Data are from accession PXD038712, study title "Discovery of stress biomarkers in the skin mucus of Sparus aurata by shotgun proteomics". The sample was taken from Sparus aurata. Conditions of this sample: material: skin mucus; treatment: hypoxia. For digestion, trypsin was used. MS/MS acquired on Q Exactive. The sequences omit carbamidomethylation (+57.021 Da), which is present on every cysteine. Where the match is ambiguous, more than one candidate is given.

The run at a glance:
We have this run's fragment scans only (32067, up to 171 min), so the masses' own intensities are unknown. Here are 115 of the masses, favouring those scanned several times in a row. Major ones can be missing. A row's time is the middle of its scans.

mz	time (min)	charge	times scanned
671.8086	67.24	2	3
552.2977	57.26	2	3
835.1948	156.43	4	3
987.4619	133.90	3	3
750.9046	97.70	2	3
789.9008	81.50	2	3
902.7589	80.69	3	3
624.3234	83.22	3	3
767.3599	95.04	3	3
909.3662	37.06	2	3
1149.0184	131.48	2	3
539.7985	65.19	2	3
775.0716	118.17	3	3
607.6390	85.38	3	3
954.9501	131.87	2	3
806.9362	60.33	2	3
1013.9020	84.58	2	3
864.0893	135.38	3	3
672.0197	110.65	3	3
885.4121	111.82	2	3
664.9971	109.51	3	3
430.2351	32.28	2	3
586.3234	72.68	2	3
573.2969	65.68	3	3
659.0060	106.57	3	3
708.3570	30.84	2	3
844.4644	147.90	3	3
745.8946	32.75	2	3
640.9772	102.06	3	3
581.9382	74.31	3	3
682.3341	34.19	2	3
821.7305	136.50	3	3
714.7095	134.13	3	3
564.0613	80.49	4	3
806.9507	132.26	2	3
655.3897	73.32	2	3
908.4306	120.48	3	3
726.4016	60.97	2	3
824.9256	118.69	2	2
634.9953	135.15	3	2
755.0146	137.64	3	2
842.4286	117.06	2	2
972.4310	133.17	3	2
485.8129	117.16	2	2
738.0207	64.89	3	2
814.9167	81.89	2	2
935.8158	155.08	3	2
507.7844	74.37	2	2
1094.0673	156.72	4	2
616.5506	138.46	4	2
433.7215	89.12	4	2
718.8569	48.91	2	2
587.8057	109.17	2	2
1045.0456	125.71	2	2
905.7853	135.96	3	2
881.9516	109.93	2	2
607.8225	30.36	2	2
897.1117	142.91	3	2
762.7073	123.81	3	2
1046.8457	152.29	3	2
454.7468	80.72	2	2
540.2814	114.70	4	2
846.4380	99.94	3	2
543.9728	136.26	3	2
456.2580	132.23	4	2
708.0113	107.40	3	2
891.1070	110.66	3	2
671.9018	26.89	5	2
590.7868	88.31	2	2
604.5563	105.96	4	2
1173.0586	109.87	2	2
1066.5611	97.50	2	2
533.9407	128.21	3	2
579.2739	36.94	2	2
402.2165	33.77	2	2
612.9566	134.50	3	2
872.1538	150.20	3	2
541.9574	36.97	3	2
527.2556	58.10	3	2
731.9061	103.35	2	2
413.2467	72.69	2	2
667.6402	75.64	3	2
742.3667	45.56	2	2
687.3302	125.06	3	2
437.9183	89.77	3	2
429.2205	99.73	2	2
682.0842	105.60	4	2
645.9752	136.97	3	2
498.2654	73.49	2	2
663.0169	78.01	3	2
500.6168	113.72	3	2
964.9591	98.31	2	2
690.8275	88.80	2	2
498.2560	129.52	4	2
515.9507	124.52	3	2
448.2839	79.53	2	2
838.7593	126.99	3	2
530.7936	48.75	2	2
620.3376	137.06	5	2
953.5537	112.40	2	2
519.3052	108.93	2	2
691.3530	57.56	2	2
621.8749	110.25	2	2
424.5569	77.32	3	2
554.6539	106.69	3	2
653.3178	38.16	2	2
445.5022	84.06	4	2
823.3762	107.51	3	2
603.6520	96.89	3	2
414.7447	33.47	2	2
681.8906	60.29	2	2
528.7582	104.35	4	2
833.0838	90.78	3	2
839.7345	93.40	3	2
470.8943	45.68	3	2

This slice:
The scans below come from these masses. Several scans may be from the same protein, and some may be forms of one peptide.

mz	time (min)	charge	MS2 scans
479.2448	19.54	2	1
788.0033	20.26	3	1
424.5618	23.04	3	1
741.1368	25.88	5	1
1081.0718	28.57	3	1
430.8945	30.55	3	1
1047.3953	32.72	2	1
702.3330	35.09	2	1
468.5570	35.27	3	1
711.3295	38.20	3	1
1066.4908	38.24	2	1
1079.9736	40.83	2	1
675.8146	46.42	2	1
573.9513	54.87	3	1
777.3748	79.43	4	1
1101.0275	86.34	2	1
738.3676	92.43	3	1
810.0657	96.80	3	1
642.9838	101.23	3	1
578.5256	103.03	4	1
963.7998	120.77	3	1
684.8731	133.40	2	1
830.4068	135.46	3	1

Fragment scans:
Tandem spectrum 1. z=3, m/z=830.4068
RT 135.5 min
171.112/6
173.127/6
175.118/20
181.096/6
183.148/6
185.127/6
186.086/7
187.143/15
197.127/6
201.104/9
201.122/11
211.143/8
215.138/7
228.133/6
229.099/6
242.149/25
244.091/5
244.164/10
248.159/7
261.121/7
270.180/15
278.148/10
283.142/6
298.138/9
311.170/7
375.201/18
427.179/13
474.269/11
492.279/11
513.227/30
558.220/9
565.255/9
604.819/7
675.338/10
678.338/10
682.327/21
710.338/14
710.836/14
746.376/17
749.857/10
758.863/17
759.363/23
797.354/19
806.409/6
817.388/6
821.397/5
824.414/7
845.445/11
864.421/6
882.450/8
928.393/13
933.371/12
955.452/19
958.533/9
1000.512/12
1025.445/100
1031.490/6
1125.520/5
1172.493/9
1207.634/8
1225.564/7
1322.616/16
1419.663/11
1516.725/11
Ion assignments:
m/z 175.118: y1 +R
m/z 675.338: y6
m/z 746.376: y7 +A
m/z 845.445: y8 +V
m/z 958.533: y9 +L
m/z 211.143: b2 +PL
m/z 1172.493: b11
m/z 1025.445: b10-H2O
m/z 183.148: a2
m/z 270.180: a3
Possible identities:
1. PLSTQSQADDEPYVLVASLDNAR (highly likely, 90%)
From: Cell cycle checkpoint protein RAD1 (RAD1, A0A671X8Q2)

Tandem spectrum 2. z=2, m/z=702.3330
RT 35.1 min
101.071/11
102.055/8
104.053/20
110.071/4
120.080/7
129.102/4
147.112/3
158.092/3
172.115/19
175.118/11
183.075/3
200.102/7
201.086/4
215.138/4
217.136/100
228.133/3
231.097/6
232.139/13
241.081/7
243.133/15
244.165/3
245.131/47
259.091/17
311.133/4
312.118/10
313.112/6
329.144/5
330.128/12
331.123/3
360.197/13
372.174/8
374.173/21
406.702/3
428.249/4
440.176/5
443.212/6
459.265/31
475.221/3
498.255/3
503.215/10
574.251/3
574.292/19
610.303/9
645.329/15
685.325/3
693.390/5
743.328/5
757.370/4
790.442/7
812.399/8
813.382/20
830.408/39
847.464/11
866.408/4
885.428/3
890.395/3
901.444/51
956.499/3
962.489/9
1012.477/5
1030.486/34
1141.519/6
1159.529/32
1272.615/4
Ion assignments:
m/z 175.118: y1 +R
m/z 232.139: y2 +G
m/z 360.197: y3 +Q
m/z 459.265: y4 +V
m/z 574.292: y5 +D
m/z 645.329: y6 +A
m/z 830.408: y8 +QG
m/z 901.444: y9 +A
m/z 1030.486: y10 +E
m/z 1159.529: y11 +E
m/z 1272.615: y12 +L
m/z 245.131: b2 +ML
m/z 374.173: b3 +E
m/z 503.215: b4 +E
m/z 574.251: b5 +A
m/z 158.092: y1-NH3
m/z 685.325: y7-NH3
m/z 812.399: y8-H2O
m/z 813.382: y8-NH3
m/z 406.702: y8-H2O++
m/z 1012.477: y10-H2O
m/z 1141.519: y11-H2O
m/z 217.136: a2
m/z 475.221: a4
m/z 183.075: int(EA-H2O)
m/z 200.102: int(AQ)
m/z 201.086: int(EA)
m/z 215.138: int(LE-CO)
m/z 228.133: int(VQ)
m/z 231.097: int(EE-CO)
m/z 241.081: int(EE-H2O)
m/z 243.133: int(LE)
m/z 259.091: int(EE)
m/z 311.133: int(EAQ-H2O)
m/z 312.118: int(EEA-H2O)
m/z 329.144: int(EAQ)
m/z 330.128: int(EEA)
m/z 372.174: int(LEE)
m/z 443.212: int(LEEA)
m/z 101.071: Q immonium
m/z 102.055: E immonium
m/z 104.053: M immonium
Possible identities:
1. MLEEAQGADVQGR (almost certain, 99%)
From: Nucleolin (ncl, A0A671Z3U5)

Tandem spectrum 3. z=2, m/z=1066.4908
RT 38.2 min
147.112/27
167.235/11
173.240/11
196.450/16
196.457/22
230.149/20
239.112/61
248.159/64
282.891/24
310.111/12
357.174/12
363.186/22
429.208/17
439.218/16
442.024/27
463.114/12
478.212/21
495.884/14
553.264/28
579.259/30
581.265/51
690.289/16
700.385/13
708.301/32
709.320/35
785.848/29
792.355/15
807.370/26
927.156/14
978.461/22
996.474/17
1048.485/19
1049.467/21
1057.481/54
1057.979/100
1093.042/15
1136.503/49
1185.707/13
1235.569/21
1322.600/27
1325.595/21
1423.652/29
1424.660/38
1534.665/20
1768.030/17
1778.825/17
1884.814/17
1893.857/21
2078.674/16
Ion assignments:
m/z 147.112: y1 +K
m/z 248.159: y2 +T
m/z 363.186: y3 +D
m/z 478.212: y4 +D
m/z 579.259: y5 +T
m/z 708.301: y6 +E
m/z 807.370: y7 +V
m/z 1049.467: y9 +NQ
m/z 1136.503: y10 +S
m/z 1235.569: y11 +V
m/z 1322.600: y12 +S
m/z 1423.652: y13 +T
m/z 1778.825: y16 +NLQ
m/z 1893.857: y17 +D
m/z 239.112: b2 +HT
m/z 581.265: b5 +DNL
m/z 709.320: b6 +Q
m/z 996.474: b9 +TSV
m/z 1325.595: b12 +SNQ
m/z 1424.660: b13 +V
m/z 1884.814: b17
m/z 230.149: y2-H2O
m/z 690.289: y6-H2O
m/z 1534.665: y14-NH3
m/z 792.355: b7-H2O
m/z 978.461: b9-H2O
m/z 1057.481: prec-H2O++
m/z 1057.979: prec-NH3++
m/z 357.174: int(QVE)
m/z 429.208: int(VSNQ)
Possible identities:
1. HTDNLQTSVSNQVETDDTK (almost certain, 99%)
From: Neurobeachin (LRBA, A0A671U652)

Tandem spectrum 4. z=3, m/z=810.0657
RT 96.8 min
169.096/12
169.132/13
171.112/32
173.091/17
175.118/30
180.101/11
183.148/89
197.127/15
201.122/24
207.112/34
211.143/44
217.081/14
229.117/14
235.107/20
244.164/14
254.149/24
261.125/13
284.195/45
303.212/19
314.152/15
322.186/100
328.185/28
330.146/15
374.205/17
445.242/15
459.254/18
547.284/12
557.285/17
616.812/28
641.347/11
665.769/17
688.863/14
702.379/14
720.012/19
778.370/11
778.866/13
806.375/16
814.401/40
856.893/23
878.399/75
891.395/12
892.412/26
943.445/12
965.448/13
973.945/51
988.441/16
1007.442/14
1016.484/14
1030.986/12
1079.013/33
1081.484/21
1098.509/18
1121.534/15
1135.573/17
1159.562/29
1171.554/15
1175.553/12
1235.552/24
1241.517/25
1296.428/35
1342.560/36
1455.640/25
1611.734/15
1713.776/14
Ion assignments:
m/z 303.212: y2 +RK
m/z 547.284: y4 +ED
m/z 1081.484: y8
m/z 1241.517: y9 +C
m/z 1342.560: y10 +T
m/z 1455.640: y11 +L
m/z 1611.734: y13 +GV
m/z 806.375: y13++
m/z 856.893: y14++ +T
m/z 892.412: y15++ +A
m/z 973.945: y16++ +Y
m/z 1079.013: y18++ +PI
m/z 173.091: b2 +AT
m/z 254.149: b3-H2O
m/z 244.164: a3
m/z 374.205: int(PIY)
m/z 445.242: int(PIYA)
Possible identities:
1. ATVPIYATGVLTCYNQEEDRK (almost certain, 99%)
From: RAB11 binding and LisH domain, coiled-coil and HEAT repeat containing (RELCH, A0A671VVC9)

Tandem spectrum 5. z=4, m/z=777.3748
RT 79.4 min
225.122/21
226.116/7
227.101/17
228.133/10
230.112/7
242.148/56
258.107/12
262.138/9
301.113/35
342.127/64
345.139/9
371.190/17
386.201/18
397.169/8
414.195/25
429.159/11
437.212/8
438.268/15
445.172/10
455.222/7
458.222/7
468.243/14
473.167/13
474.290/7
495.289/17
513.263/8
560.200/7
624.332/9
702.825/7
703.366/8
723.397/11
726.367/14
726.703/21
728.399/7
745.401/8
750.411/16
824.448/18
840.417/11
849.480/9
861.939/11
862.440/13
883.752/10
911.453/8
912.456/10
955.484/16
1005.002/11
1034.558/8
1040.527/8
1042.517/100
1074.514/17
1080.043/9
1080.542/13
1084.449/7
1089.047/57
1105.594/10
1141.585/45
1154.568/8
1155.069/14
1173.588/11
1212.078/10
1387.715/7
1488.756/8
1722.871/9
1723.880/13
Ion assignments:
m/z 262.138: y2 +DK
m/z 474.290: y4 +LV
m/z 840.417: y7 +HND
m/z 911.453: y8 +A
m/z 1074.514: y9 +Y
m/z 1173.588: y10 +V
m/z 1387.715: y12 +TI
m/z 1488.756: y13 +T
m/z 1722.871: y15 +PH
m/z 861.939: y15++
m/z 912.456: y16++ +T
m/z 1005.002: y18++ +GQ
m/z 1040.527: y19++ +A
m/z 1089.047: y20++ +P
m/z 726.367: y20+++
m/z 1154.568: y21++ +M
m/z 1212.078: y22++ +D
m/z 883.752: y24+++ +PE
m/z 242.148: b2 +IQ
m/z 371.190: b3 +E
m/z 458.222: b4 +S
m/z 1080.043: y20-H2O++
m/z 1080.542: y20-NH3++
m/z 225.122: b2-NH3
m/z 226.116: int(PAG)
m/z 342.127: int(PED)
m/z 345.139: int(QES)
m/z 429.159: int(SPED)
m/z 437.212: int(TPHT)
m/z 455.222: int(PAGQT)
m/z 473.167: int(PEDM)
m/z 726.703: y20+++ 13C
m/z 862.440: y15++ 13C
m/z 1155.069: y21++ 13C
m/z 1723.880: y15 13C
Possible identities:
1. IQESPEDMPAGQTPHTTIVYAHNDLVDK (almost certain, 99%)
From: DNA replication licensing factor MCM4 (MCM4, A0A671UPR7)

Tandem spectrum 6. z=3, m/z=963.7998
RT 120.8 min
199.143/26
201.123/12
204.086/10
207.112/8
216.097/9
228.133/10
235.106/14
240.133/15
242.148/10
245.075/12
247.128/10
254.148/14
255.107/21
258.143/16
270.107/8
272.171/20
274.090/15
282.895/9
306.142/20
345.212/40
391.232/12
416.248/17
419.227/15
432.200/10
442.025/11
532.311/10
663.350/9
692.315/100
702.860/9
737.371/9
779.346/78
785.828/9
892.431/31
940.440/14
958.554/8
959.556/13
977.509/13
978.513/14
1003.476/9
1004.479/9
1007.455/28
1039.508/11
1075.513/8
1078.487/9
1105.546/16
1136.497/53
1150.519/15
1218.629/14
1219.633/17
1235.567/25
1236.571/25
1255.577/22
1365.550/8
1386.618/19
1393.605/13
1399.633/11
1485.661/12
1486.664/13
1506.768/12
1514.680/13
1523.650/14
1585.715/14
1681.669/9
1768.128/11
Ion assignments:
m/z 272.171: y2 +PR
m/z 432.200: y3 +C
m/z 692.315: y5 +PY
m/z 779.346: y6 +S
m/z 892.431: y7 +L
m/z 1007.455: y8 +D
m/z 1136.497: y9 +E
m/z 1235.567: y10 +V
m/z 1485.661: y12 +SY
m/z 199.143: b2 +VV
m/z 1105.546: b10
m/z 1218.629: b11 +I
m/z 201.123: int(LS)
m/z 216.097: int(QS)
m/z 228.133: int(IN)
m/z 242.148: int(LQ)
m/z 245.075: int(ED)
m/z 1219.633: b11 13C
m/z 1236.571: y10 13C
m/z 1486.664: y12 13C
Possible identities:
1. VVLQSGKDDYINASYVEDLSPYCPR as its M+1 isotope (highly likely, 90%)
From: Tyrosine-protein phosphatase non-receptor type 23 (PTPN23, A0A671VJB7)

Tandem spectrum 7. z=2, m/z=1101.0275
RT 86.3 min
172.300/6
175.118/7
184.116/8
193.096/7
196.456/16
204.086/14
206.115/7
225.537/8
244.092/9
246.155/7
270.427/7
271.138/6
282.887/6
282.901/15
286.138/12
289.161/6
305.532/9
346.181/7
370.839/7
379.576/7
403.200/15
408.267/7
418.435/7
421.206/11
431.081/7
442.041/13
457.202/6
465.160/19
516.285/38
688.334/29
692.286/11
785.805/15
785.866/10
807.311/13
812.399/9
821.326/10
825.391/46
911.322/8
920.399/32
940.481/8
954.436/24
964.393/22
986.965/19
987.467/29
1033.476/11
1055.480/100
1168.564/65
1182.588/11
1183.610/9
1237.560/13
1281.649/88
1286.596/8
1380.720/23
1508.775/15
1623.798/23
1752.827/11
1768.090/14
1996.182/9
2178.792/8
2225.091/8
Ion assignments:
m/z 175.118: y1 +R
m/z 346.181: y3 +NG
m/z 403.200: y4 +G
m/z 516.285: y5 +L
m/z 688.334: y7 +GD
m/z 825.391: y8 +H
m/z 954.436: y9 +E
m/z 1055.480: y10 +T
m/z 1168.564: y11 +I
m/z 1281.649: y12 +L
m/z 1380.720: y13 +V
m/z 1508.775: y14 +Q
m/z 1623.798: y15 +D
m/z 812.399: y15++
m/z 1752.827: y16 +E
m/z 986.965: y18++ +GY
m/z 286.138: b3 +IDG
m/z 821.326: b7
m/z 920.399: b8 +V
m/z 1033.476: b9 +L
m/z 785.866: b14++
m/z 244.092: int(DQ)
m/z 465.160: int(DGYE)
m/z 987.467: y18++ 13C
Possible identities:
1. IDGYEDQVLITEHGDLGNGR (almost certain, 99%)
From: F-actin-capping protein subunit alpha (capza1a, A0A671TI53)

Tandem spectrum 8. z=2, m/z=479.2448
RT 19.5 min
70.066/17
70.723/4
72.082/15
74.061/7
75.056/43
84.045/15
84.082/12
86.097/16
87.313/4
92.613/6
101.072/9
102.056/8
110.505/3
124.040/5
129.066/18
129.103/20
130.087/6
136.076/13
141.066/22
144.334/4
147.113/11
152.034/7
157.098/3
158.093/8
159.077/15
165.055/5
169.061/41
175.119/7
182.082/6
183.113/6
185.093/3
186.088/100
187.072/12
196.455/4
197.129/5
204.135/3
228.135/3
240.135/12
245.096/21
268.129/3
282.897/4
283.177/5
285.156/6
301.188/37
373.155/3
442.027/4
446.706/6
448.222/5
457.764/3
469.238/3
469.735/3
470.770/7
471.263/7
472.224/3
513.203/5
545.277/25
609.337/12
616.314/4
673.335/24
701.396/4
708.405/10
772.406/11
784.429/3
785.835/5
Ion assignments:
m/z 147.113: y1 +K
m/z 204.135: y2 +G
m/z 301.188: y3 +P
m/z 448.222: y4 +M[+15.9949]
m/z 545.277: y5 +P
m/z 616.314: y6 +A
m/z 673.335: y7 +G
m/z 772.406: y8 +V
m/z 186.088: b2 +GQ
m/z 285.156: b3 +V
m/z 129.103: y1-H2O
m/z 130.087: y1-NH3
m/z 283.177: y3-H2O
m/z 609.337: y7-CH4SO
m/z 708.405: y8-CH4SO
m/z 169.061: b2-NH3
m/z 268.129: b3-NH3
m/z 158.093: a2
m/z 129.066: int(GA)
m/z 157.098: int(VG)
m/z 228.135: int(QV)
m/z 245.096: int(PM[+15.9949])
m/z 373.155: int(GAPM[+15.9949])
m/z 70.066: P immonium
m/z 72.082: V immonium
m/z 84.045: Q-NH3 immonium
m/z 84.082: K-NH3 immonium
m/z 101.072: Q immonium
Possible identities:
1. GQVGAPM[+15.9949]PGK (almost certain, 99%)
From: Pyruvate carboxylase (PC, A0A671YZ76)

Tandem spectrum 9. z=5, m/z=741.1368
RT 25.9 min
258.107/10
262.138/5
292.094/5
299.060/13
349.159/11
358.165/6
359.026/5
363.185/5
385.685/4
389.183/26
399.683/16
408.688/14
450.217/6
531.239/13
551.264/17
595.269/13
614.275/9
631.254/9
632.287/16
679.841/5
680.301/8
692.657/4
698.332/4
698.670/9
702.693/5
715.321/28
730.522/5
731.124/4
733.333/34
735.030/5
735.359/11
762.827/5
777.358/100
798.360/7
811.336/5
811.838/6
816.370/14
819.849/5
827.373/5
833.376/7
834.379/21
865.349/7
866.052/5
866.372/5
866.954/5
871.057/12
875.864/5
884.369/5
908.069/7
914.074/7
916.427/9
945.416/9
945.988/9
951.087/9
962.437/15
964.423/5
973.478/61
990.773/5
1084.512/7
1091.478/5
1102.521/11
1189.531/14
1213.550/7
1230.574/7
Ion assignments:
m/z 262.138: y2 +DK
m/z 363.185: y3 +T
m/z 450.217: y4 +S
m/z 551.264: y5 +T
m/z 680.301: y6 +E
m/z 777.358: y7 +P
m/z 389.183: y7++
m/z 973.478: y9 +PV
m/z 1102.521: y10 +E
m/z 1230.574: y11 +Q
m/z 679.841: y12++ +K
m/z 916.427: y16++
m/z 871.057: y23+++
m/z 914.074: y24+++ +E
m/z 531.239: b5
m/z 632.287: b6 +T
m/z 733.333: b7 +T
m/z 834.379: b8 +T
m/z 962.437: b9 +Q
m/z 1091.478: b10 +E
m/z 1084.512: y10-H2O
m/z 1213.550: y11-NH3
m/z 614.275: b6-H2O
m/z 715.321: b7-H2O
m/z 358.165: b7-H2O++
m/z 816.370: b8-H2O
m/z 408.688: b8-H2O++
m/z 945.416: b9-NH3
m/z 258.107: int(QE)
m/z 631.254: int(PETSTD)
Possible identities:
1. KGTEDTTTQENNEDGHIEETNKQEPVPETSTDK (almost certain, 99%)
From: Neurobeachin (LRBA, A0A671U652)

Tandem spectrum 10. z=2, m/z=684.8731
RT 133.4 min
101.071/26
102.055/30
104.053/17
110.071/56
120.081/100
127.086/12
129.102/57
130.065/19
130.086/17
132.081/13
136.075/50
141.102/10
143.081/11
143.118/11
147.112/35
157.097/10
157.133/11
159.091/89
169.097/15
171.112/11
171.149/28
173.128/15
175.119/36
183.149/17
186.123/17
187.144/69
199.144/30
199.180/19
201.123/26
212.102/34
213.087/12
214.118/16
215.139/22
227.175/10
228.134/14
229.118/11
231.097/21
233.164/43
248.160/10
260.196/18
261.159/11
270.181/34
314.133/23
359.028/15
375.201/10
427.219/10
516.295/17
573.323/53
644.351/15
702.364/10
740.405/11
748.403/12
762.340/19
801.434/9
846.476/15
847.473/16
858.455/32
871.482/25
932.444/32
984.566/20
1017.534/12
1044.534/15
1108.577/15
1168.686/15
Ion assignments:
m/z 147.112: y1 +K
m/z 248.160: y2 +T
m/z 748.403: y6
m/z 847.473: y7 +V
m/z 1108.577: y9 +NF
m/z 261.159: b2 +FI
m/z 375.201: b3 +N
m/z 129.102: y1-H2O
m/z 130.086: y1-NH3
m/z 233.164: a2
m/z 120.081: F immonium
Possible identities:
1. FINFVNLCLTK (almost certain, 99%)
From: mitogen-activated protein kinase kinase (map2k4b, A0A671VQ19)
Apparently also in the isolation window: TITEYATEVWGVEPTDLK, 3+, precursor 684.68. Ions: b2 215.139, y2 260.196, y5 573.323, y6 702.364, y7 801.434, y8 858.455, y9 1044.534

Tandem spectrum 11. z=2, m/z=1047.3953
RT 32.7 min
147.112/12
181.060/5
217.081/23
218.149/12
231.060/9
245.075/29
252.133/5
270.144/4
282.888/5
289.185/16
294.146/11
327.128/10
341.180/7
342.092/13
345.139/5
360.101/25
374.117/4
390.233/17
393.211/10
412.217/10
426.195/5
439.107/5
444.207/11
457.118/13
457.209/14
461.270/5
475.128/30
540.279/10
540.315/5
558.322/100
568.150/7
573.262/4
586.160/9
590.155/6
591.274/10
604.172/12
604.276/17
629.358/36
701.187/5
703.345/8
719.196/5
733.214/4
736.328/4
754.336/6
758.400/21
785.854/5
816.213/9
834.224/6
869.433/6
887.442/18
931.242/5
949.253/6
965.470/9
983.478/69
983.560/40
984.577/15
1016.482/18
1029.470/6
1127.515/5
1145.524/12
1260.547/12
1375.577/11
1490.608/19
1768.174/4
Ion assignments:
m/z 147.112: y1 +K
m/z 218.149: y2 +A
m/z 289.185: y3 +A
m/z 390.233: y4 +T
m/z 461.270: y5 +A
m/z 558.322: y6 +P
m/z 629.358: y7 +A
m/z 758.400: y8 +E
m/z 887.442: y9 +E
m/z 1016.482: y10 +E
m/z 1145.524: y11 +E
m/z 573.262: y11++
m/z 1260.547: y12 +D
m/z 1375.577: y13 +D
m/z 1490.608: y14 +D
m/z 245.075: b2 +DE
m/z 360.101: b3 +D
m/z 475.128: b4 +D
m/z 604.172: b5 +E
m/z 719.196: b6 +D
m/z 834.224: b7 +D
m/z 949.253: b8 +D
m/z 540.315: y6-H2O
m/z 869.433: y9-H2O
m/z 1127.515: y11-H2O
m/z 342.092: b3-H2O
m/z 457.118: b4-H2O
m/z 586.160: b5-H2O
m/z 701.187: b6-H2O
m/z 816.213: b7-H2O
m/z 931.242: b8-H2O
m/z 217.081: a2
m/z 231.060: int(DD)
m/z 252.133: int(PAT-H2O)
m/z 270.144: int(PAT)
m/z 341.180: int(APAT)
m/z 374.117: int(DEE)
m/z 412.217: int(PATAA)
Possible identities:
1. DEDDEDDDEEEEAPATAAK (almost certain, 99%)
From: Nucleolin (ncl, A0A671Z3U5)

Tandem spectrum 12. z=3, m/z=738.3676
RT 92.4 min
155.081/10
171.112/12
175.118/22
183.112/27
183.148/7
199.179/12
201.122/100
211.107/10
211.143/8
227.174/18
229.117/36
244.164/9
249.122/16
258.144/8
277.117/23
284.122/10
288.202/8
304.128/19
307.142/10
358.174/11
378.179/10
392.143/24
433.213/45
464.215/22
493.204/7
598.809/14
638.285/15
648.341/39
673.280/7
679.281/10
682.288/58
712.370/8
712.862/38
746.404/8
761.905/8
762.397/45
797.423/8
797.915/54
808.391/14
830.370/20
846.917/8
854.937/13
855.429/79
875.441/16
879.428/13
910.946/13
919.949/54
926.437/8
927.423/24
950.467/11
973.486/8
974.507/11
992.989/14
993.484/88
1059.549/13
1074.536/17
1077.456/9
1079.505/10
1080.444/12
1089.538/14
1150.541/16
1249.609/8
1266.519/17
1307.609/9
Ion assignments:
m/z 175.118: y1 +R
m/z 433.213: y4 +GSN
m/z 926.437: y9
m/z 712.370: y13++
m/z 761.905: y14++ +V
m/z 797.423: y15++ +A
m/z 854.937: y16++ +D
m/z 992.989: y18++ +FE
m/z 229.117: b2 +EV
m/z 211.107: b2-H2O
m/z 358.174: b3-H2O
m/z 673.280: b6-H2O
m/z 910.946: b17-NH3++
m/z 201.122: a2
m/z 392.143: int(FED)
Possible identities:
1. EVFEDAVEVRLPPGQNGSNR (highly likely, 90%)
From: Nucleolin (ncl, A0A671Z3U5)

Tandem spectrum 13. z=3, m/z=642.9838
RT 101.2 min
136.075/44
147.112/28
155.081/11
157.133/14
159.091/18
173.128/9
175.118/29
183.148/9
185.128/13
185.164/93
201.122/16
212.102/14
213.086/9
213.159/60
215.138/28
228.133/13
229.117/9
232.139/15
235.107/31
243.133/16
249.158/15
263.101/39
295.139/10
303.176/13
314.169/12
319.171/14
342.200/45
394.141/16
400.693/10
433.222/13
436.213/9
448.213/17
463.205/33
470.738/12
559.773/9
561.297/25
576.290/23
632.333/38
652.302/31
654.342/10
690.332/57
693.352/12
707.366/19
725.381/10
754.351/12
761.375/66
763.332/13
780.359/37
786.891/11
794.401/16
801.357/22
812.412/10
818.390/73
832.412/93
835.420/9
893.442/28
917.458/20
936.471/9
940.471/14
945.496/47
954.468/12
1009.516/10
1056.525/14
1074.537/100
Ion assignments: none made
Possible identities: none found
Some peaks fit a peptide that may have been co-isolated: LVELAEALESGR, 2+, precursor 643.85. Ions: y1 175.118, b2 213.159, y2 232.139, y3 319.171, b3 342.200, y4 448.213, y5 561.297, y6 632.333, y7 761.375, y8 832.412, y9 945.496, y10 1074.537

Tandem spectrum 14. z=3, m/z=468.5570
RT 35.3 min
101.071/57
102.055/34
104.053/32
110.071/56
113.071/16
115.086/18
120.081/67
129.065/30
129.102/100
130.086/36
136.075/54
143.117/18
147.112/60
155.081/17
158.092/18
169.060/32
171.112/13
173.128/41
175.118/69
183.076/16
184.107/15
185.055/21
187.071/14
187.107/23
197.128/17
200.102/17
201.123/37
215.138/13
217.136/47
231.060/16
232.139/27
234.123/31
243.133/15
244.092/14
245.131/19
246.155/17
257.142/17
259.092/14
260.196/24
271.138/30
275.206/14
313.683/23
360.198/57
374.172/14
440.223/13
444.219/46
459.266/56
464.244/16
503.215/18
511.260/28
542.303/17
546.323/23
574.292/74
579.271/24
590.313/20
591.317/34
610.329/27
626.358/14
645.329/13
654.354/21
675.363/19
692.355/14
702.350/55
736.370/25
Same neutral mass as scan 2, at another charge and at about the same time. Shared peaks include that scan's b3, b4, y1, y2, y3, y4, y5 and y6.
Ion assignments:
m/z 175.118: y1 +R
m/z 232.139: y2 +G
m/z 360.198: y3 +Q
m/z 459.266: y4 +V
m/z 574.292: y5 +D
m/z 645.329: y6 +A
m/z 702.350: y7 +G
m/z 245.131: b2 +ML
m/z 374.172: b3 +E
m/z 503.215: b4 +E
m/z 158.092: y1-NH3
m/z 217.136: a2
m/z 244.092: int(GAD)
m/z 101.071: Q immonium
m/z 102.055: E immonium
m/z 104.053: M immonium
Possible identities:
1. MLEEAQGADVQGR (almost certain, 99%)
From: Nucleolin (ncl, A0A671Z3U5)

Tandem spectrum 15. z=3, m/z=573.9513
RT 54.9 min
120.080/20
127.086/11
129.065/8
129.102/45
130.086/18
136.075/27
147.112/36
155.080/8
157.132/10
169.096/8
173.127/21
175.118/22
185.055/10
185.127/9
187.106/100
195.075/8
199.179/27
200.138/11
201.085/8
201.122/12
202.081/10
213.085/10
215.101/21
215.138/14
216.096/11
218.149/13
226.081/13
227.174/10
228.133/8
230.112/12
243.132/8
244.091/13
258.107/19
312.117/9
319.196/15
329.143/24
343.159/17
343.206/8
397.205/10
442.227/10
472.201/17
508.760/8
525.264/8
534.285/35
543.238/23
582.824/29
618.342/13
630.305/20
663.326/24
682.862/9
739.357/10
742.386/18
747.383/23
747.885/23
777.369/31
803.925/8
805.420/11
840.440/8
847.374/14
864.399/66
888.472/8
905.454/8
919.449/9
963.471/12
Ion assignments:
m/z 147.112: y1 +K
m/z 218.149: y2 +A
m/z 319.196: y3 +T
m/z 534.285: y5 +SQ
m/z 663.326: y6 +E
m/z 777.369: y7 +N
m/z 864.399: y8 +S
m/z 963.471: y9 +V
m/z 215.101: b2 +DV
m/z 343.159: b3 +Q
m/z 472.201: b4 +E
m/z 543.238: b5 +A
m/z 129.102: y1-H2O
m/z 130.086: y1-NH3
m/z 200.138: y2-H2O
m/z 201.122: y2-NH3
m/z 847.374: y8-NH3
m/z 739.357: b7-H2O
m/z 187.106: a2
m/z 157.132: int(AL-CO)
m/z 185.127: int(AL)
m/z 201.085: int(EA)
m/z 202.081: int(SN)
m/z 215.138: int(LT)
m/z 216.096: int(SQ)
m/z 226.081: int(NE-H2O)
m/z 228.133: int(VQ)
m/z 230.112: int(QT)
m/z 244.091: int(NE)
m/z 258.107: int(QE)
m/z 329.143: int(QEA)
m/z 442.227: int(QEAL)
Possible identities:
1. DVQEALTVSNESQTAK (almost certain, 99%)
From: F-actin-capping protein subunit alpha (capza1a, A0A671TI53)

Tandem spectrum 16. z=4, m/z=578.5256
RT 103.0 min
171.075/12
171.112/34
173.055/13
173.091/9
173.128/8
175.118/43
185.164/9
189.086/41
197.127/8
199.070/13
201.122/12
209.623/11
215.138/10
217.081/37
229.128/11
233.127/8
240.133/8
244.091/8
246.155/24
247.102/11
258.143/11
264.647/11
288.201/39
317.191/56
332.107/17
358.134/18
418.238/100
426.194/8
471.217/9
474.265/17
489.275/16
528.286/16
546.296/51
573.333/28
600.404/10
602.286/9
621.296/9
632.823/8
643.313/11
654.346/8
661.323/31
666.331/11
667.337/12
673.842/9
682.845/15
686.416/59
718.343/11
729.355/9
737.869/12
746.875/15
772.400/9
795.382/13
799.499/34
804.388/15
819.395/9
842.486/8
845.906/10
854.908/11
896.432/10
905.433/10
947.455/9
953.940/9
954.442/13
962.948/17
Ion assignments:
m/z 175.118: y1 +R
m/z 246.155: y2 +A
m/z 317.191: y3 +A
m/z 418.238: y4 +T
m/z 209.623: y4++
m/z 489.275: y5 +A
m/z 546.296: y6 +G
m/z 661.323: y7 +D
m/z 682.845: y13++
m/z 746.875: y14++ +Q
m/z 804.388: y15++ +D
m/z 854.908: y16++ +T
m/z 905.433: y17++ +T
m/z 962.948: y18++ +D
m/z 171.112: b2 +GL
m/z 258.143: b3 +S
m/z 229.128: y2-NH3
m/z 528.286: y6-H2O
m/z 264.647: y6-H2O++
m/z 643.313: y7-H2O
m/z 673.842: y13-H2O++
m/z 737.869: y14-H2O++
m/z 795.382: y15-H2O++
m/z 845.906: y16-H2O++
m/z 896.432: y17-H2O++
m/z 953.940: y18-H2O++
m/z 954.442: y18-NH3++
m/z 240.133: b3-H2O
m/z 173.055: int(DG)
m/z 173.091: int(AT)
m/z 173.128: int(LS-CO)
m/z 189.086: int(SE-CO)
m/z 197.127: int(TL-H2O)
m/z 199.070: int(SE-H2O)
m/z 201.122: int(LS)
m/z 215.138: int(TL)
m/z 217.081: int(SE)
m/z 244.091: int(DQ)
m/z 332.107: int(SED)
Possible identities:
1. GLSEDTTDQTLRDAFDGATAAR (almost certain, 99%)
From: Nucleolin (ncl, A0A671Z3U5)

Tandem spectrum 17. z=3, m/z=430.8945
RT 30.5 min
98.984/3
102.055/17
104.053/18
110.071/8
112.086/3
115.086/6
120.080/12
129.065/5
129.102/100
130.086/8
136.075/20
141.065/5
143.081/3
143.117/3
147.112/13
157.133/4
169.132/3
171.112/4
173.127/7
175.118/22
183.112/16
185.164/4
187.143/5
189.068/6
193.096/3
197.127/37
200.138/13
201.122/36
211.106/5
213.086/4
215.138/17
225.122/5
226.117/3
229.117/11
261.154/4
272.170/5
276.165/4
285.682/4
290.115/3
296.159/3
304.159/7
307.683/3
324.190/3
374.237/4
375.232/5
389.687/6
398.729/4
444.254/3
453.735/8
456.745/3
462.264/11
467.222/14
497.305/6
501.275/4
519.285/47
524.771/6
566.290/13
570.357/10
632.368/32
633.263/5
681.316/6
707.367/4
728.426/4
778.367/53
Ion assignments:
m/z 175.118: y1 +R
m/z 304.159: y2 +E
m/z 467.222: y3 +Y
m/z 566.290: y4 +V
m/z 681.316: y5 +D
m/z 778.367: y6 +P
m/z 389.687: y6++
m/z 453.735: y7++ +K
m/z 524.771: y9++ +AA
m/z 225.122: b2-H2O
m/z 296.159: b3-H2O
m/z 707.367: b7-H2O
m/z 102.055: a1
m/z 215.138: a2
m/z 112.086: R-NH3 immonium
m/z 136.075: Y immonium
Possible identities:
1. ELAAKPDVYER (almost certain, 99%)
From: DNA replication licensing factor MCM4 (MCM4, A0A671UPR7)
Apparently also in the isolation window: EVLGSVTR, 2+, precursor 430.75. Ions: b2 229.117, y2 276.165, y3 375.232, y4 462.264, y5 519.285, y6 632.368

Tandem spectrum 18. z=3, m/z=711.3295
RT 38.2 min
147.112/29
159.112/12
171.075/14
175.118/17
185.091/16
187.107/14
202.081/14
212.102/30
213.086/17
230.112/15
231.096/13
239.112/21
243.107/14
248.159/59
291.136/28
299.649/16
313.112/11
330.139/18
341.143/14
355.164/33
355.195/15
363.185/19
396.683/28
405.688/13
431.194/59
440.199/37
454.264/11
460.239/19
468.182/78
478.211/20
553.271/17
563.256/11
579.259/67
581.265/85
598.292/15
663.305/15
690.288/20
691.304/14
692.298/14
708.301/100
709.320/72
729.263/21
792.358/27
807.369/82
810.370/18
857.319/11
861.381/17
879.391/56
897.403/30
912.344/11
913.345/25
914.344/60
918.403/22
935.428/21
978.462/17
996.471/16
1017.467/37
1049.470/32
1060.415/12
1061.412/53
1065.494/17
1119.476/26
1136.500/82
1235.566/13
The same neutral mass as scan 3, in a different charge state and at about the same time. Recurring here: scan 3's y3, y4, y5, y6, y7, y9, y10 and y11.
Ion assignments:
m/z 147.112: y1 +K
m/z 248.159: y2 +T
m/z 363.185: y3 +D
m/z 478.211: y4 +D
m/z 579.259: y5 +T
m/z 708.301: y6 +E
m/z 807.369: y7 +V
m/z 935.428: y8 +Q
m/z 1049.470: y9 +N
m/z 1136.500: y10 +S
m/z 1235.566: y11 +V
m/z 239.112: b2 +HT
m/z 468.182: b4 +DN
m/z 581.265: b5 +L
m/z 291.136: b5++
m/z 709.320: b6 +Q
m/z 355.164: b6++
m/z 810.370: b7 +T
m/z 405.688: b7++
m/z 897.403: b8 +S
m/z 996.471: b9 +V
m/z 663.305: b12++ +SNQ
m/z 231.096: y4-NH3++
m/z 690.288: y6-H2O
m/z 918.403: y8-NH3
m/z 1119.476: y10-NH3
m/z 563.256: b5-H2O
m/z 692.298: b6-NH3
m/z 792.358: b7-H2O
m/z 396.683: b7-H2O++
m/z 879.391: b8-H2O
m/z 440.199: b8-H2O++
m/z 978.462: b9-H2O
m/z 1065.494: b10-H2O
m/z 553.271: a5
m/z 159.112: int(SV-CO)
m/z 187.107: int(SV)
m/z 202.081: int(SN)
m/z 212.102: int(QT-H2O)
m/z 230.112: int(QT)
m/z 243.107: int(NQ)
m/z 330.139: int(SNQ)
Possible identities:
1. HTDNLQTSVSNQVETDDTK (almost certain, 99%)
From: Neurobeachin (LRBA, A0A671U652)

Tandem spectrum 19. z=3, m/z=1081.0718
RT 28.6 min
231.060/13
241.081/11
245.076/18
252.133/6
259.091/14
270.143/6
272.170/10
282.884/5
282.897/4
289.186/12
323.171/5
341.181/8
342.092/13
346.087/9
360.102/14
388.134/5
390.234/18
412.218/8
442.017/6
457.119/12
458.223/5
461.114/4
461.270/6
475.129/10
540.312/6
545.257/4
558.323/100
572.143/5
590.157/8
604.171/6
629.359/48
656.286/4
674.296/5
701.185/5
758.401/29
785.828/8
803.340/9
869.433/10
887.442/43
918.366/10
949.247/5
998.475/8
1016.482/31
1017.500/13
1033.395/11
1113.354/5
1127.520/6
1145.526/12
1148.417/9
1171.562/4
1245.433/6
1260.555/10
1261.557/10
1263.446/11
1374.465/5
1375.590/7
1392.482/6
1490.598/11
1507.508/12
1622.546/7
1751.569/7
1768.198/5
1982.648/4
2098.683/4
Against scan 11, the neutral mass is about 1147.42 Da heavier. Shared peaks include that scan's y7, y8, y9, y10, y11, y12, y13 and y14. Shifted by that mass: scan 11's b2 to 1392.482 (b12 here), b3 to 1507.508 (b13 here), b4 to 1622.546 (b14 here), b5 to 1751.569 (b15 here).
Ion assignments:
m/z 289.186: y3 +AAK
m/z 390.234: y4 +T
m/z 461.270: y5 +A
m/z 558.323: y6 +P
m/z 629.359: y7 +A
m/z 758.401: y8 +E
m/z 887.442: y9 +E
m/z 1016.482: y10 +E
m/z 1145.526: y11 +E
m/z 1260.555: y12 +D
m/z 1375.590: y13 +D
m/z 1490.598: y14 +D
m/z 458.223: b4
m/z 545.257: b5 +S
m/z 674.296: b6 +E
m/z 803.340: b7 +E
m/z 918.366: b8 +D
m/z 1033.395: b9 +D
m/z 1148.417: b10 +D
m/z 1263.446: b11 +D
m/z 1392.482: b12 +E
m/z 1507.508: b13 +D
m/z 1622.546: b14 +D
m/z 1751.569: b15 +E
m/z 1113.354: b19++
m/z 540.312: y6-H2O
m/z 869.433: y9-H2O
m/z 998.475: y10-H2O
m/z 1127.520: y11-H2O
m/z 656.286: b6-H2O
m/z 1245.433: b11-H2O
m/z 1374.465: b12-H2O
m/z 231.060: int(DD)
m/z 241.081: int(EE-H2O)
m/z 245.076: int(ED)
m/z 252.133: int(PAT-H2O)
m/z 259.091: int(EE)
m/z 270.143: int(PAT)
m/z 341.181: int(APAT)
m/z 342.092: int(EDD-H2O)
m/z 346.087: int(DDD)
m/z 360.102: int(EDD)
m/z 388.134: int(EEE)
m/z 412.218: int(PATAA)
m/z 461.114: int(DDDD)
m/z 475.129: int(EDDD)
m/z 1261.557: y12 13C
Possible identities:
1. AKEESEEDDDDEDDEDDDEEEEAPATAAK (almost certain, 99%)
From: Nucleolin (ncl, A0A671Z3U5)

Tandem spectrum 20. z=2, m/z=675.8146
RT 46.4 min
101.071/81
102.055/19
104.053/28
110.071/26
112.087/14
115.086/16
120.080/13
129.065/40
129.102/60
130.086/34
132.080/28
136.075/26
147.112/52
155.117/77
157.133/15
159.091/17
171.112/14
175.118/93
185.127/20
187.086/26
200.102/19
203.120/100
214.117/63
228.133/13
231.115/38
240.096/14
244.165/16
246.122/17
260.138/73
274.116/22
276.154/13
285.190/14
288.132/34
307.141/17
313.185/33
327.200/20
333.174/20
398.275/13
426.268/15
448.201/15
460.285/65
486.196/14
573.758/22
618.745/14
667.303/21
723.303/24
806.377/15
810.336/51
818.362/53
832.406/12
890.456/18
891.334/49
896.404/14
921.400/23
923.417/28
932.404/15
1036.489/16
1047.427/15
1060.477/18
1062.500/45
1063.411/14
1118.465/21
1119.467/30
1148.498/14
Ion assignments:
m/z 175.118: y1 +R
m/z 460.285: y4 +TAL
m/z 806.377: y7 +ACD
m/z 921.400: y8 +D
m/z 274.116: b2 +SW
m/z 891.334: b7
m/z 1063.411: b9 +TA
m/z 1060.477: y9-NH3
m/z 246.122: a2
m/z 667.303: prec-NH3++
m/z 112.087: R-NH3 immonium
m/z 159.091: W immonium
Possible identities:
1. SWRDACDTALR (almost certain, 99%)
From: F-actin-capping protein subunit alpha (capza1a, A0A671TI53)
Apparently also in the isolation window: VMADNPSWDGEK, 2+, precursor 674.80. Ions: y1 147.112, b2 231.115, y2 276.154, y3 333.174, y4 448.201, y7 818.362, y8 932.404, y9 1047.427, y10 1118.465

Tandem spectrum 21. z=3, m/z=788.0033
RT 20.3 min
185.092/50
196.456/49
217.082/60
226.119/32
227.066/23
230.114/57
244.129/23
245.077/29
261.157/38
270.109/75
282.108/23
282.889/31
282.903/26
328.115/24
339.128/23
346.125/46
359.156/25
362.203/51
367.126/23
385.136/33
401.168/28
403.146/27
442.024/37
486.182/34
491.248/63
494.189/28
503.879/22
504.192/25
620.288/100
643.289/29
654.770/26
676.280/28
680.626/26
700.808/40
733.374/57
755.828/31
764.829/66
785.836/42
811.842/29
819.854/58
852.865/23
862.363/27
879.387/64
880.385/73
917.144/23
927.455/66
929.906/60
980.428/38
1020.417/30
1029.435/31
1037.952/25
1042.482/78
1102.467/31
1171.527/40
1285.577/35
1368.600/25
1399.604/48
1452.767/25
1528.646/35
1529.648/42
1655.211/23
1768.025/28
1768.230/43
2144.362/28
Ion assignments:
m/z 261.157: y2 +NK
m/z 362.203: y3 +T
m/z 491.248: y4 +E
m/z 620.288: y5 +E
m/z 733.374: y6 +I
m/z 927.455: y8 +GH
m/z 1042.482: y9 +D
m/z 1171.527: y10 +E
m/z 1285.577: y11 +N
m/z 643.289: y11++
m/z 1399.604: y12 +N
m/z 1528.646: y13 +E
m/z 764.829: y13++
m/z 879.387: y15++ +TQ
m/z 929.906: y16++ +T
m/z 980.428: y17++ +T
m/z 1037.952: y18++ +D
m/z 1102.467: y19++ +E
m/z 403.146: b4
m/z 504.192: b5 +T
m/z 244.129: y2-NH3
m/z 755.828: y13-H2O++
m/z 819.854: y14-H2O++
m/z 1029.435: y18-NH3++
m/z 270.109: b3-H2O
m/z 385.136: b4-H2O
m/z 486.182: b5-H2O
m/z 217.082: int(DT)
m/z 227.066: int(ED-H2O)
m/z 230.114: int(TQ)
m/z 245.077: int(ED)
m/z 328.115: int(TED-H2O)
m/z 346.125: int(TED)
m/z 359.156: int(TQE)
m/z 1529.648: y13 13C
Possible identities:
1. GTEDTTTQENNEDGHIEETNK (almost certain, 99%)
From: Neurobeachin (LRBA, A0A671U652)

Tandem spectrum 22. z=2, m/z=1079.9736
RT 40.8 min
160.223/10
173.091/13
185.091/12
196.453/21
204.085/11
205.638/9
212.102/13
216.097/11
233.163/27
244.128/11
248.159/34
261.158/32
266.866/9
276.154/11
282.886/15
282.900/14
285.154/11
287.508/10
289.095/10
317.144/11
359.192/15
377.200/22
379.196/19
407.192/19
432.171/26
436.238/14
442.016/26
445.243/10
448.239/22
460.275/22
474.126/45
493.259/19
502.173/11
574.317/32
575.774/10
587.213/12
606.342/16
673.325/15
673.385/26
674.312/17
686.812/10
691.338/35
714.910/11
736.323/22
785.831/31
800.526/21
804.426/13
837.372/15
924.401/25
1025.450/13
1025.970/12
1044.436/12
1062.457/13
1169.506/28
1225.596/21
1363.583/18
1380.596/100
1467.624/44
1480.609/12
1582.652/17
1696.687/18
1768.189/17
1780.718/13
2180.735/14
Ion assignments:
m/z 248.159: y2 +TK
m/z 377.200: y3 +E
m/z 448.239: y4 +A
m/z 736.323: y6 +CQ
m/z 837.372: y7 +T
m/z 924.401: y8 +S
m/z 1025.450: y9 +T
m/z 1169.506: y11 +SG
m/z 1380.596: y13 +PN
m/z 1467.624: y14 +S
m/z 1582.652: y15 +D
m/z 1696.687: y16 +N
m/z 261.158: b2 +LF
m/z 359.192: y3-H2O
m/z 1780.718: y17-NH3
m/z 445.243: b4-H2O
m/z 674.312: b6-H2O
m/z 233.163: a2
m/z 317.144: int(TTN)
m/z 432.171: int(TTND)
Possible identities:
1. LFTTNDSPNSGTSTCQAETK (highly likely, 90%)
From: AIG1-type G domain-containing protein (A0A671UPV3)

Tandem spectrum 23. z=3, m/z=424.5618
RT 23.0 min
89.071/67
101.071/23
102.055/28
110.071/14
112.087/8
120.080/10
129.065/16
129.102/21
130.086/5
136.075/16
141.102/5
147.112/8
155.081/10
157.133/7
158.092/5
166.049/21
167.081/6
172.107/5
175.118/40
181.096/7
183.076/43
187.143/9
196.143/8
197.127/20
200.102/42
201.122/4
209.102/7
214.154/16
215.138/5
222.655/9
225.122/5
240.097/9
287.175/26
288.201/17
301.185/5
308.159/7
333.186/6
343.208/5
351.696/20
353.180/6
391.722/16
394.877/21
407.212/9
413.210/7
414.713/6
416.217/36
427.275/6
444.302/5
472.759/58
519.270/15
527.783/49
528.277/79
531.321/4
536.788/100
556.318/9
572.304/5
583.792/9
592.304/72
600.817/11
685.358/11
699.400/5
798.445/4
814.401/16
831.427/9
Ion assignments:
m/z 147.112: y1 +K
m/z 831.427: y7
m/z 416.217: y7++
m/z 472.759: y8++ +I
m/z 536.788: y9++ +Q
m/z 600.817: y10++ +Q
m/z 200.102: b2 +AQ
m/z 129.102: y1-H2O
m/z 130.086: y1-NH3
m/z 814.401: y7-NH3
m/z 407.212: y7-H2O++
m/z 527.783: y9-H2O++
m/z 528.277: y9-NH3++
m/z 592.304: y10-NH3++
m/z 183.076: b2-NH3
m/z 172.107: a2
m/z 101.071: Q immonium
m/z 112.087: R-NH3 immonium
Possible identities:
1. AQQINRADDLK (almost certain, 99%)
From: Tripartite motif-containing protein 16-like (A0A671TRM7)

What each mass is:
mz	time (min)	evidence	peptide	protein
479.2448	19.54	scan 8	GQVGAPM[+15.9949]PGK	Pyruvate carboxylase (A0A671YZ76)
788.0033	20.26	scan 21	GTEDTTTQENNEDGHIEETNK	LRBA
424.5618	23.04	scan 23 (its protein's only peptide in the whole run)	AQQINRADDLK	Tripartite motif-containing protein 16-like (A0A671TRM7) (rests on one peptide)
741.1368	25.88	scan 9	KGTEDTTTQENNEDGHIEETNKQEPVPETSTDK	LRBA
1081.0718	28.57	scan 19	AKEESEEDDDDEDDEDDDEEEEAPATAAK	ncl
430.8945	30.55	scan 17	ELAAKPDVYER	MCM4
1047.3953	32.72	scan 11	DEDDEDDDEEEEAPATAAK	ncl
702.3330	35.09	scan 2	MLEEAQGADVQGR	ncl
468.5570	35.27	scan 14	MLEEAQGADVQGR	ncl
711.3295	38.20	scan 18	HTDNLQTSVSNQVETDDTK	LRBA
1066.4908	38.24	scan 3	HTDNLQTSVSNQVETDDTK	LRBA
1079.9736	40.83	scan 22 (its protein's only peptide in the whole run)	LFTTNDSPNSGTSTCQAETK	AIG1-type G domain-containing protein (A0A671UPV3) (rests on one peptide)
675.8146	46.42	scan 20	SWRDACDTALR	capza1a
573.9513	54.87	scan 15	DVQEALTVSNESQTAK	capza1a
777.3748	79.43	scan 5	IQESPEDMPAGQTPHTTIVYAHNDLVDK	MCM4
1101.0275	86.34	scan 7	IDGYEDQVLITEHGDLGNGR	capza1a
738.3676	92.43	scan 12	EVFEDAVEVRLPPGQNGSNR	ncl
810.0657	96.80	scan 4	ATVPIYATGVLTCYNQEEDRK	RELCH
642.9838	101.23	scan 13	unlabelled	-
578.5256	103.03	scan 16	GLSEDTTDQTLRDAFDGATAAR	ncl
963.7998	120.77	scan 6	VVLQSGKDDYINASYVEDLSPYCPR as its M+1 isotope	PTPN23
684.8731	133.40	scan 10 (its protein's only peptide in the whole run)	FINFVNLCLTK	map2k4b (rests on one peptide)
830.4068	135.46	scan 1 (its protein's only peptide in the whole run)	PLSTQSQADDEPYVLVASLDNAR	RAD1 (rests on one peptide)

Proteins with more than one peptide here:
- Scans 2, 11, 12, 14, 16 and 19: 5 peptides of Nucleolin (ncl, A0A671Z3U5). These scans cover residues 218-246, 376-395, 411-423 and 541-562 of its 694 residues.
- Scans 3, 9, 18 and 21: 3 peptides of Neurobeachin (LRBA, A0A671U652). These scans cover residues 1043-1094 of its 2863 residues.
- Scans 5 and 17: 2 peptides of DNA replication licensing factor MCM4 (MCM4, A0A671UPR7). These scans cover residues 339-366 and 460-470 of its 873 residues.
- Scans 7, 15 and 20: 3 peptides of F-actin-capping protein subunit alpha (capza1a, A0A671TI53). These scans cover residues 66-85, 118-128 and 210-225 of its 285 residues.